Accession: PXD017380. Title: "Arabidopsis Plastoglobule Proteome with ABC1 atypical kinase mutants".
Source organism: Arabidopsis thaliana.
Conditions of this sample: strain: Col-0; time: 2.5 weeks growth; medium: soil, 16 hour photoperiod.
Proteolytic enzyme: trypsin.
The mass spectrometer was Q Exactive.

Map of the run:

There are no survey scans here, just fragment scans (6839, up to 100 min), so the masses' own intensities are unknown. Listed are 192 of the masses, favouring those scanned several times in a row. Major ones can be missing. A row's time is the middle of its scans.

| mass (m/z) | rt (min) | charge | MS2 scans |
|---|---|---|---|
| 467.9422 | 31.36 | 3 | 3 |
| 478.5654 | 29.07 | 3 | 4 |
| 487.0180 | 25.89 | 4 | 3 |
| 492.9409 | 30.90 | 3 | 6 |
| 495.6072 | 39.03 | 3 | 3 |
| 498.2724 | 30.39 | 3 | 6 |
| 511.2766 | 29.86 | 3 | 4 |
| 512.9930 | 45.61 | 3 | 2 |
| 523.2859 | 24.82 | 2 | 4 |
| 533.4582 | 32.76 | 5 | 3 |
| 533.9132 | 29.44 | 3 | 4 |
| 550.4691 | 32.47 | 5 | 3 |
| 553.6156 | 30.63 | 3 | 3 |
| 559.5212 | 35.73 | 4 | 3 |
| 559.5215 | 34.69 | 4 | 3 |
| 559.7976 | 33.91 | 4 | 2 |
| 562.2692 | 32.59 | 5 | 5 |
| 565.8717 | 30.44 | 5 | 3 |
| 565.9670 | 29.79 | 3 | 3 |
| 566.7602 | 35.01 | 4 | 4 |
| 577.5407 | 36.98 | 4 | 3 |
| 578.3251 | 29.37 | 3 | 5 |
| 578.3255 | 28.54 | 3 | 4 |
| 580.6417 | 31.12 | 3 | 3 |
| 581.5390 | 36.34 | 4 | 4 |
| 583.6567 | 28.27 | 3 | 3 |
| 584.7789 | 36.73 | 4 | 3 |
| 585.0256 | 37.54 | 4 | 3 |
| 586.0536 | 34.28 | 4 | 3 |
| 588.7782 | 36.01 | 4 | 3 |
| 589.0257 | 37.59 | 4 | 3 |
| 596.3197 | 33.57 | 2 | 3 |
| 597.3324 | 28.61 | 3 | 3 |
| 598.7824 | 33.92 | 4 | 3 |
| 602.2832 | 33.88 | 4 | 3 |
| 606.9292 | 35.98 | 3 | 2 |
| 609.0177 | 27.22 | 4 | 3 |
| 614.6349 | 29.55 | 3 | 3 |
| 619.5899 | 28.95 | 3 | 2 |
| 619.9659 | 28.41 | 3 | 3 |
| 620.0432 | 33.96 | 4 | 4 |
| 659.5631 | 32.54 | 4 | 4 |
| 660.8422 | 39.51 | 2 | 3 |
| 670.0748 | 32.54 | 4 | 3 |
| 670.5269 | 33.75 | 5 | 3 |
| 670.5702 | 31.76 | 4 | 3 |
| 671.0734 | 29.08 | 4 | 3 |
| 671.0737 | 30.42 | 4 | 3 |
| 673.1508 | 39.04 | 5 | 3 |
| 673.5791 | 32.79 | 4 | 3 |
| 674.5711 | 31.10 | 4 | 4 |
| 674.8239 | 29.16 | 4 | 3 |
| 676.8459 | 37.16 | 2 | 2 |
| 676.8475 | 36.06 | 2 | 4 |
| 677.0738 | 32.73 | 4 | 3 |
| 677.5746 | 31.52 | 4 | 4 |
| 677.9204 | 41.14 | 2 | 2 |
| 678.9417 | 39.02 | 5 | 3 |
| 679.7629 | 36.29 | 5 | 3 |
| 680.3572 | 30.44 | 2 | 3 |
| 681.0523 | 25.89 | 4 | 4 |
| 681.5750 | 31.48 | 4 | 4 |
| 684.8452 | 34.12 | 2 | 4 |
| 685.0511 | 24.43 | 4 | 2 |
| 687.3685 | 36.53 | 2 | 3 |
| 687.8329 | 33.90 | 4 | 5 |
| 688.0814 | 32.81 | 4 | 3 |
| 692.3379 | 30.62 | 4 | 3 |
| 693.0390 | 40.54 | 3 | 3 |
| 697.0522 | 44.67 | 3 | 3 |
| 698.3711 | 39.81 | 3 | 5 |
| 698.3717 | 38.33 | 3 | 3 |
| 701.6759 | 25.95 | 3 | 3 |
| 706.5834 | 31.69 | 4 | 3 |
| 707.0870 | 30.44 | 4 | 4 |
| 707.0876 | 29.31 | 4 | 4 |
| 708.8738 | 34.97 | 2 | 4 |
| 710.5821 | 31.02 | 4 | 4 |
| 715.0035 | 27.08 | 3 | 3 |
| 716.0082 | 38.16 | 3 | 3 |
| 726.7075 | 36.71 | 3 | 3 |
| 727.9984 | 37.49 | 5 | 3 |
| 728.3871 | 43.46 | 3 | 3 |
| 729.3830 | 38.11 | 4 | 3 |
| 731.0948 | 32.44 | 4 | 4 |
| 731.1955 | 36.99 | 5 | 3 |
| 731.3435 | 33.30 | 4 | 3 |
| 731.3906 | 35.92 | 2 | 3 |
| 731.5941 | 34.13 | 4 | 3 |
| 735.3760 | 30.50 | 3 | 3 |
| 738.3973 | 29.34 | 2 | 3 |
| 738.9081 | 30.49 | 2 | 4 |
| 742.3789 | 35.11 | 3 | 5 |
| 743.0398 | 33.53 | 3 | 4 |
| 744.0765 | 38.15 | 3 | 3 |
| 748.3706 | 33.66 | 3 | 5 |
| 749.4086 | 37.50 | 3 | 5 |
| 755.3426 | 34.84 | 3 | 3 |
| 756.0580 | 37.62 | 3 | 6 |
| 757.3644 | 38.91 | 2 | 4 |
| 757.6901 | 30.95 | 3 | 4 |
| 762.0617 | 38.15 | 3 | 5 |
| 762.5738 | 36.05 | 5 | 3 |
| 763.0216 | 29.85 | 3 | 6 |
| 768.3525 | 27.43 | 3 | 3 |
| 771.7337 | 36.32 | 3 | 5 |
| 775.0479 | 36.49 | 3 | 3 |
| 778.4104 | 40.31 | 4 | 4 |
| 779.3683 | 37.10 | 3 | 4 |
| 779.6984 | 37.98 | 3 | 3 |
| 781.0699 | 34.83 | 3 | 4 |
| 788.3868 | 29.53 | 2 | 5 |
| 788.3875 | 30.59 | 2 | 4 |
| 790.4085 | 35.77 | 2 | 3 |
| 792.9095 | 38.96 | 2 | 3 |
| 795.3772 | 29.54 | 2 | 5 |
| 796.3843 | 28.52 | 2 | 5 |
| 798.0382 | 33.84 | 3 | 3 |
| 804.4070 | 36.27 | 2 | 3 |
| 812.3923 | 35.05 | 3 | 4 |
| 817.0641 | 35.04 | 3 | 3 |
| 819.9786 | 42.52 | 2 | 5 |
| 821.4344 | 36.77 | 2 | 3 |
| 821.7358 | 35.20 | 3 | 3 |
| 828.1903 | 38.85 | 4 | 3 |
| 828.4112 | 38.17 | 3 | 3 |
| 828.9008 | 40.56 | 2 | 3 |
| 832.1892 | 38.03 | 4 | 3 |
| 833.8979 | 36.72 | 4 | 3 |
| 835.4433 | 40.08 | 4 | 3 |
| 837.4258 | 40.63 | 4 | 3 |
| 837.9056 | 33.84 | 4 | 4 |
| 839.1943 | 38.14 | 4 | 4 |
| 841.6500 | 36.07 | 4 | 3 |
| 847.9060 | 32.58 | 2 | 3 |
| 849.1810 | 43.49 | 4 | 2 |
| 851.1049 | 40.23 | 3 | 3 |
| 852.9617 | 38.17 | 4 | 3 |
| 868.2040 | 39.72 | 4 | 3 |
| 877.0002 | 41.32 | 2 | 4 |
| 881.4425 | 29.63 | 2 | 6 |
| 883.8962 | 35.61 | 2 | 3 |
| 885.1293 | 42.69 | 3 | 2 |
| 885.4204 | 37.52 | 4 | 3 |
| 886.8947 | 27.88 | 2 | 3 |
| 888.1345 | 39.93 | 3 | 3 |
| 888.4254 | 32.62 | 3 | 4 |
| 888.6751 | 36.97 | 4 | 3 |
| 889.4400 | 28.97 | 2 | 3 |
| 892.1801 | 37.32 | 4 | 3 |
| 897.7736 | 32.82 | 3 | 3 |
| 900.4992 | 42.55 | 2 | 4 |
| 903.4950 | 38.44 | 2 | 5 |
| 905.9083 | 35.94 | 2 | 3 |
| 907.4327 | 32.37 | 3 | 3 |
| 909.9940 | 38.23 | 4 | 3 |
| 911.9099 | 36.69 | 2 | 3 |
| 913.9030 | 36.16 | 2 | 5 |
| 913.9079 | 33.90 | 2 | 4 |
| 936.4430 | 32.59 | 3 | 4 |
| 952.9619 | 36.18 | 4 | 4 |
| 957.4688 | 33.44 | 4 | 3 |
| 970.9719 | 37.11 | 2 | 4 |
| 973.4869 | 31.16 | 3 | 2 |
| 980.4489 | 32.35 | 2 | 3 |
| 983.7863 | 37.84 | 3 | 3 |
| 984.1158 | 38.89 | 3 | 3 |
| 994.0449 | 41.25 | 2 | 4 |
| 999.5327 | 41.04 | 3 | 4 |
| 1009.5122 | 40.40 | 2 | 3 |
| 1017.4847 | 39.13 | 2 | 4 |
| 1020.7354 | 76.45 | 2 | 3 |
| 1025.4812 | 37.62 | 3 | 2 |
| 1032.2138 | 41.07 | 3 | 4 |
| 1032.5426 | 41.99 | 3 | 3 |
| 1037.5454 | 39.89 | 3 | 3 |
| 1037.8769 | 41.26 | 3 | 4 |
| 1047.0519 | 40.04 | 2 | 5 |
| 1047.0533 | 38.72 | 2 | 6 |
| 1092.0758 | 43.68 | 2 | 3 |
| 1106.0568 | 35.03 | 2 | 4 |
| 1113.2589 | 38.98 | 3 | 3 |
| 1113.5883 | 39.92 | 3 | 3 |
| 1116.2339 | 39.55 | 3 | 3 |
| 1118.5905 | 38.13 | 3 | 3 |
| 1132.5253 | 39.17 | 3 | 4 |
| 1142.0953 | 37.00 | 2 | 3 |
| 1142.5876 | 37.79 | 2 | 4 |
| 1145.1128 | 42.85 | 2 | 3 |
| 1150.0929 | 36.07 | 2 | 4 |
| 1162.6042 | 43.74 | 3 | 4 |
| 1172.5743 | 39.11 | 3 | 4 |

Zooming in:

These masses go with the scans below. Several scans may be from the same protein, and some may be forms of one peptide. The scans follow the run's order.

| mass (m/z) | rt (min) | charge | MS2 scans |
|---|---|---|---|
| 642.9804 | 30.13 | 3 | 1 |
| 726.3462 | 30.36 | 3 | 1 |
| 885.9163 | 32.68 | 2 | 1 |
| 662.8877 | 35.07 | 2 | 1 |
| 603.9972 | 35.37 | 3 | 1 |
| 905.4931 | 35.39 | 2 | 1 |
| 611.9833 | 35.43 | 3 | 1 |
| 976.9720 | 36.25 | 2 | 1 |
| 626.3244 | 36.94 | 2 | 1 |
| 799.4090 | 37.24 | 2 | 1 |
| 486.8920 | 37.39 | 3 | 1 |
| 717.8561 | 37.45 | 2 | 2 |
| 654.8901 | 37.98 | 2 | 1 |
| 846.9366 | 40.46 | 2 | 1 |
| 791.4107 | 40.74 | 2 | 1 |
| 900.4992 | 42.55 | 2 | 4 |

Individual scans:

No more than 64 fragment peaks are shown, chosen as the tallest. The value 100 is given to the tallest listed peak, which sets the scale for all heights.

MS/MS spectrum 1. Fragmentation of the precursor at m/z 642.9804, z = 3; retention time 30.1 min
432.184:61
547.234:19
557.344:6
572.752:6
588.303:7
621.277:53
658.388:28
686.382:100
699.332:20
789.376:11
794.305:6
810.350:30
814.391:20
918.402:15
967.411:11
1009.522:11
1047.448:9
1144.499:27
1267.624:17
Ions assigned: b6 686.382, y10^2 621.277, a6 658.388, y9 1144.499, y4 547.234, b11 1267.624, y7 918.402, b9 1009.522, y8 1047.448, b5 557.344, y9^2 572.752
Sequence: RVSLTEPPEEEIDPC[+57.0215]R [90%]
From: 4-hydroxy-3-methylbut-2-en-1-yl diphosphate synthase (ferredoxin), chloroplastic (ISPG, F4K0E8)

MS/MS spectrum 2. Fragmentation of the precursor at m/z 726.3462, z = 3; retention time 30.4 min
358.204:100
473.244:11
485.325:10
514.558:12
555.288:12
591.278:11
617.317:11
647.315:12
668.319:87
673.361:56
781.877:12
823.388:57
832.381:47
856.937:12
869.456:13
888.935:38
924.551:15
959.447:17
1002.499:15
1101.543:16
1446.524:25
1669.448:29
Ions assigned: y3 358.204, y15-H2O^2 823.388, y15^2 832.381, y16^2 888.935, y8 959.447, y10 1101.543, y14^2 781.877, y16-CH4SO^2 856.937, y4 473.244
Sequence: SSPELTNM[+15.9949]LSAAHSVYDPNK [90%]
From: hypothetical protein (AT9943_LOCUS14718, A0A7G2EZS6)

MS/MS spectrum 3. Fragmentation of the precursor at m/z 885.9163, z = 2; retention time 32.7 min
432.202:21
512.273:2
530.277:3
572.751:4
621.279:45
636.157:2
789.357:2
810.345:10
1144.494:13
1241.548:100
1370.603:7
Against scan 1, the neutral mass is about 156.10 Da lighter. Recurring here: that scan's y9, y9^2 and y10^2.
Ions assigned: y10 1241.548, y10^2 621.279, y3 432.202, y9 1144.494, y11 1370.603, y9^2 572.751, b5-H2O 512.273, y6 789.357
Sequence: VSLTEPPEEEIDPC[+57.0215]R [90%]
From: 4-hydroxy-3-methylbut-2-en-1-yl diphosphate synthase (ferredoxin), chloroplastic (ISPG, F4K0E8)

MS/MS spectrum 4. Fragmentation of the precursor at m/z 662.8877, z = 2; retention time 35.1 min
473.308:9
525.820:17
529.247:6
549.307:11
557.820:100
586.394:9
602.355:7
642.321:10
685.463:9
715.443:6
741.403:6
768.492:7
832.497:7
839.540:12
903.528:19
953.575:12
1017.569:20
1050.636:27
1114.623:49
Ions assigned: y10^2 557.820, y10 1114.623, y10-CH4SO 1050.636, y9 1017.569, y8 903.528, y10-CH4SO^2 525.820, y8-CH4SO 839.540, y9-CH4SO 953.575, y10-NH3^2 549.307, y4 473.308, y5 586.394, y6 685.463, y7 832.497, int. PNAM[+15.9949]V 529.247
Sequence: PLPNAM[+15.9949]VLVNLK [99%]
From: 4-hydroxy-3-methylbut-2-en-1-yl diphosphate synthase (ferredoxin), chloroplastic (ISPG, F4K0E8)

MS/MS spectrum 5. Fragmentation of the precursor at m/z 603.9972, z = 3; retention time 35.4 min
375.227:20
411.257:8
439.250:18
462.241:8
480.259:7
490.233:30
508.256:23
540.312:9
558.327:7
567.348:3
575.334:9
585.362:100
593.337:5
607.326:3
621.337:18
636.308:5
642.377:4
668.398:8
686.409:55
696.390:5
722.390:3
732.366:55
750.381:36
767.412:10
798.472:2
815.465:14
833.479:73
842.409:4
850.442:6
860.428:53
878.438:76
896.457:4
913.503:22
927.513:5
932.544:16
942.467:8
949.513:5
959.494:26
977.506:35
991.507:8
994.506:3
Ions assigned: y5 585.362, b7 878.438, y7 833.479, b6-H2O 732.366, y6 686.409, b7-H2O 860.428, b6 750.381, b8 977.506, b8-H2O 959.494, b4 508.256, y3 375.227, b5 621.337, y8 932.544, y7-H2O 815.465, y6-H2O 668.398, a4 480.259, a7 850.442, a8 949.513, a6 722.390, y5-H2O 567.348
Sequence: ELQHIEQVFTPLVEK [99%]
From: 4-hydroxy-3-methylbut-2-en-1-yl diphosphate synthase (ferredoxin), chloroplastic (ISPG, F4K0E8)

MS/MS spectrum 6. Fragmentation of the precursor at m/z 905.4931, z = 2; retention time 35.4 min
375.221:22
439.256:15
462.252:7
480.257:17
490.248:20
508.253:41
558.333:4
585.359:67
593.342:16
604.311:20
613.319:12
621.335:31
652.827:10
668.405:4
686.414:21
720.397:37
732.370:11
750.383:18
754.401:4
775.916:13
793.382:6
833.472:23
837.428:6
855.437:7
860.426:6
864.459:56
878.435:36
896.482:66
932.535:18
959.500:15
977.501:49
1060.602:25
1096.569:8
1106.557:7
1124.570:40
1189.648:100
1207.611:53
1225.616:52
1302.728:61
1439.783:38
The same neutral mass as scan 5, in a different charge state and at about the same time. The peaks in common include scan 5's b6, b7, b8, y3, y5, y6, y7 and y8.
Ions assigned: y10 1189.648, y5 585.359, p-H2O^2 896.482, y11 1302.728, b10-H2O 1207.611, b10 1225.616, b8 977.501, b4 508.253, b9 1124.570, y12 1439.783, y12^2 720.397, b7 878.435, b5 621.335, y9 1060.602, y7 833.472, y3 375.221, y6 686.414, b5-NH3 604.311, y8 932.535, b6 750.383, a4 480.257, a5 593.342, int. PLVE 439.256, b8-H2O 959.500, y13-NH3^2 775.916, b10^2 613.319, b6-H2O 732.370, b11-H2O^2 652.827, a9 1096.569, b9-H2O 1106.557, b7-H2O 860.426, y6-H2O 668.405
Sequence: ELQHIEQVFTPLVEK [99%]
From: 4-hydroxy-3-methylbut-2-en-1-yl diphosphate synthase (ferredoxin), chloroplastic (ISPG, F4K0E8)

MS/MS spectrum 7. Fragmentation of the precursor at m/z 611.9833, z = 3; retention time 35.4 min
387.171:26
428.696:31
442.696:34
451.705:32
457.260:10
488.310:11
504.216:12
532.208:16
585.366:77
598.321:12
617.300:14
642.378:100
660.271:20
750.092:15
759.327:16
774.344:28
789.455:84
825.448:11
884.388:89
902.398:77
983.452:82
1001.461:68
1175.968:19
Ions assigned: b7-H2O 884.388, b8-H2O 983.452, y5 585.366, b7 902.398, b8 1001.461, b7-H2O^2 442.696, b7^2 451.705, b6 774.344, b4 532.208, a4 504.216, y4 488.310
Sequence: ELQHIEQVFTPLVEK with an aluminium ion in place of three protons (+23.958 Da) (unlocalised) [40%]
From: 4-hydroxy-3-methylbut-2-en-1-yl diphosphate synthase (ferredoxin), chloroplastic (ISPG, F4K0E8), if the peptide is right

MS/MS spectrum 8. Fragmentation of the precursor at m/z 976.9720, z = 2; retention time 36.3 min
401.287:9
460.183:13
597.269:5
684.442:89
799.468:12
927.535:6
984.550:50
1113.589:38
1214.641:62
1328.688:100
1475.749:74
Ions assigned: y12 1328.688, y6 684.442, y13 1475.749, y11 1214.641, y9 984.550, y10 1113.589, b5-H2O 460.183, y7 799.468, y3 401.287, y8 927.535
Sequence: EGGAYFNTEGQDPSVLLR [99%]
From: hypothetical protein (AT9943_LOCUS14718, A0A7G2EZS6)

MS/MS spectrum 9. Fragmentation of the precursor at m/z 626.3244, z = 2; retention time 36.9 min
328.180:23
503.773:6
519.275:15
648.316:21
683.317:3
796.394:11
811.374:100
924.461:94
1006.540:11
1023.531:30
Ions assigned: y6 811.374, y7 924.461, y8 1023.531, b3 328.180, y5 648.316, y4 519.275
Sequence: DLVIYEMNVR [99%]
From: Isoamylase 3, chloroplastic (ISA3, Q9M0S5)

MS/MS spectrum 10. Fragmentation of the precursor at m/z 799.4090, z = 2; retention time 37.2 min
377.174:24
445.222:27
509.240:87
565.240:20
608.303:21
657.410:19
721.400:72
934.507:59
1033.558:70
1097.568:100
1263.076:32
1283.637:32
Ions assigned: y9 1097.568, y4 509.240, y6 721.400, y8 934.507, y10 1283.637, y5 608.303, int. NTWY 565.240
Sequence: VNTWYNVLVSM[+15.9949]QK [99%]
From: Quinolinate synthase, chloroplastic (QS, Q9FGS4)

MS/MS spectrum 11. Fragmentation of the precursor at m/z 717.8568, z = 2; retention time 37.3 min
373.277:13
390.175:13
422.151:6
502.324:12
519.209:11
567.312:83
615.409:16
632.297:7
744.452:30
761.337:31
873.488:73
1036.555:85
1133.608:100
Ions assigned: y9 1133.608, y8 1036.555, y9^2 567.312, y7 873.488, int. PYEELE 761.337, y6 744.452, y5 615.409, y3 373.277, y4 502.324, int. EPYE 519.209, int. PYEEL 632.297
Sequence: GDEPYEELEILK [99%]
From: 4-hydroxy-3-methylbut-2-en-1-yl diphosphate synthase (ferredoxin), chloroplastic (ISPG, F4K0E8)

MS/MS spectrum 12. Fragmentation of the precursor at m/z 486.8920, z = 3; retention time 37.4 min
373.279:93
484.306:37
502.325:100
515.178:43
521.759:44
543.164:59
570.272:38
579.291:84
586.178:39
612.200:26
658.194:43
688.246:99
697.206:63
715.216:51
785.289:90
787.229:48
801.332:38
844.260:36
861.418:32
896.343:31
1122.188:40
Ions assigned: y4 502.325, y3 373.279, b6-H2O 697.206, b6 715.216, b5 586.178, b7 844.260
Sequence: GDEPYEELEILK, carrying an aluminium ion in place of three protons (+23.958 Da) at an undetermined site [40%]
From: 4-hydroxy-3-methylbut-2-en-1-yl diphosphate synthase (ferredoxin), chloroplastic (ISPG, F4K0E8), if the peptide is right

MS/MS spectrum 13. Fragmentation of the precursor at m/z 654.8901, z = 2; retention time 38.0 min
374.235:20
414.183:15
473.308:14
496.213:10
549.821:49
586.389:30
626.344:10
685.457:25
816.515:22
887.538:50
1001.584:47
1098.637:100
Relative to scan 4, the neutral mass is about 16.00 Da lighter. Recurring here: scan 4's y4, y5 and y6. Moved by the same mass, divided by the ion's charge: scan 4's y7 to 816.515, y8 to 887.538, y9 to 1001.584, y10 to 1098.637, y10^2 to 549.821.
Ions assigned: y10 1098.637, y8 887.538, y10^2 549.821, y9 1001.584, y5 586.389, y6 685.457, y7 816.515, y3 374.235, int. PNAM 414.183, y4 473.308
Sequence: PLPNAMVLVNLK [99%]
From: 4-hydroxy-3-methylbut-2-en-1-yl diphosphate synthase (ferredoxin), chloroplastic (ISPG, F4K0E8)

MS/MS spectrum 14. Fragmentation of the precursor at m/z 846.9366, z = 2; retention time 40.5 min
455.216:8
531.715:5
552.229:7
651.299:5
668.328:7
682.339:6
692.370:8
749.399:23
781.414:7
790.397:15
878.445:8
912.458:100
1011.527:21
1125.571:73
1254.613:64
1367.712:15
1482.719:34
Ions assigned: y8 912.458, y10 1125.571, y11 1254.613, y13 1482.719, y7 749.399, y9 1011.527, y14^2 790.397, y12 1367.712, int. PDLE 455.216, y6 692.370, int. PDLENV 668.328, b7 781.414, b6 682.339
Sequence: LPDLENVYGGFIAER [99%]
From: Quinolinate synthase, chloroplastic (QS, Q9FGS4)

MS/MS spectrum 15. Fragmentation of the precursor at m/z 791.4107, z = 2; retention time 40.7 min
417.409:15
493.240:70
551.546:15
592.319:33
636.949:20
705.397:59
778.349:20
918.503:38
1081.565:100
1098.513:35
Compared with scan 10, the neutral mass is about 16.00 Da lighter. Moved by the same mass: scan 10's y4 to 493.240, y5 to 592.319, y6 to 705.397, y8 to 918.503, y9 to 1081.565.
Ions assigned: y9 1081.565, y4 493.240, y6 705.397, y8 918.503, y5 592.319, b6 778.349
Sequence: VNTWYNVLVSMQK [99%]
From: Quinolinate synthase, chloroplastic (QS, Q9FGS4)

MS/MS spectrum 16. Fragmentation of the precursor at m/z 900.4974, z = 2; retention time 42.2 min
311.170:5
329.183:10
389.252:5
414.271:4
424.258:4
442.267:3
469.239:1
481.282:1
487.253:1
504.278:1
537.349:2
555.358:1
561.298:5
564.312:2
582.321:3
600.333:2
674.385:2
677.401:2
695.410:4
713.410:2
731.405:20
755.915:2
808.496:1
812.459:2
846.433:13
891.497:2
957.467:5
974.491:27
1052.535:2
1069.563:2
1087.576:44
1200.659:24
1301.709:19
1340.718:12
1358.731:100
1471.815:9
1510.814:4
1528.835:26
Ions assigned: y13 1358.731, y10 1087.576, y9 974.491, y15 1528.835, y11 1200.659, y7 731.405, y12 1301.709, y8 846.433, y13-H2O 1340.718, b4 329.183, y14 1471.815, y5 561.298, b4-H2O 311.170, y3 389.252, y9-NH3 957.467, y15-H2O 1510.814, a5 414.271, b8-H2O 695.410, b5-H2O 424.258, b7-H2O 582.321, b5 442.267, p-H2O^2 891.497, b7 600.333, y15-H2O^2 755.915, y16-H2O^2 812.459, y10-H2O 1069.563, y6 674.385, y4-NH3 487.253, b6-H2O 481.282, b9-H2O 808.496, y4 504.278
Sequence: SAIGIGTLLQDGLGDTIR [99%]
From: 4-hydroxy-3-methylbut-2-en-1-yl diphosphate synthase (ferredoxin), chloroplastic (ISPG, F4K0E8)

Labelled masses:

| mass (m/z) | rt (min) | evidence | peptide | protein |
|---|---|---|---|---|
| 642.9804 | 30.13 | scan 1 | RVSLTEPPEEEIDPC[+57.0215]R | ISPG |
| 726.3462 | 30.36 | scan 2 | SSPELTNM[+15.9949]LSAAHSVYDPNK | hypothetical protein (A0A7G2EZS6) |
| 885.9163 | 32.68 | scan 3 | VSLTEPPEEEIDPC[+57.0215]R | ISPG |
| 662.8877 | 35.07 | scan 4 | PLPNAM[+15.9949]VLVNLK | ISPG |
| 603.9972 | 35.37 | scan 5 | ELQHIEQVFTPLVEK | ISPG |
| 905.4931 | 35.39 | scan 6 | ELQHIEQVFTPLVEK | ISPG |
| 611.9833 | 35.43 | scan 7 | ELQHIEQVFTPLVEK + an aluminium ion in place of three protons (+23.958 Da) (site open) (only a guess) | ISPG, if the peptide is right |
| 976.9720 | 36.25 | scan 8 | EGGAYFNTEGQDPSVLLR | hypothetical protein (A0A7G2EZS6) |
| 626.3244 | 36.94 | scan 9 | DLVIYEMNVR | ISA3 |
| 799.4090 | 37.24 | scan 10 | VNTWYNVLVSM[+15.9949]QK | QS |
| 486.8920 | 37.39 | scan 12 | GDEPYEELEILK and an aluminium ion in place of three protons (+23.958 Da), position not fixed by the fragments (only a guess) | ISPG, if the peptide is right |
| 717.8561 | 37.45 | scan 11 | GDEPYEELEILK | ISPG |
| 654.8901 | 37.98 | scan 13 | PLPNAMVLVNLK | ISPG |
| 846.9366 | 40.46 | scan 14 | LPDLENVYGGFIAER | QS |
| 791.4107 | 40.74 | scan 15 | VNTWYNVLVSMQK | QS |
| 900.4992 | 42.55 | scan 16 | SAIGIGTLLQDGLGDTIR | ISPG |

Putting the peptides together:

- Scans 1, 3, 4, 5, 6, 11, 13 and 16: 6 peptides of 4-hydroxy-3-methylbut-2-en-1-yl diphosphate synthase (ferredoxin), chloroplastic (ISPG, F4K0E8). These scans cover residues 211-225, 325-357, 490-501 and 523-534 of its 741 residues. Scans 7 and 12 may belong here too.
- Scans 2 and 8: 2 peptides of hypothetical protein (AT9943_LOCUS14718, A0A7G2EZS6). These scans cover residues 718-735 and 817-836 of its 898 residues.
- Scans 10, 14 and 15: 2 peptides of Quinolinate synthase, chloroplastic (QS, Q9FGS4). These scans cover residues 201-213 and 658-672 of its 718 residues.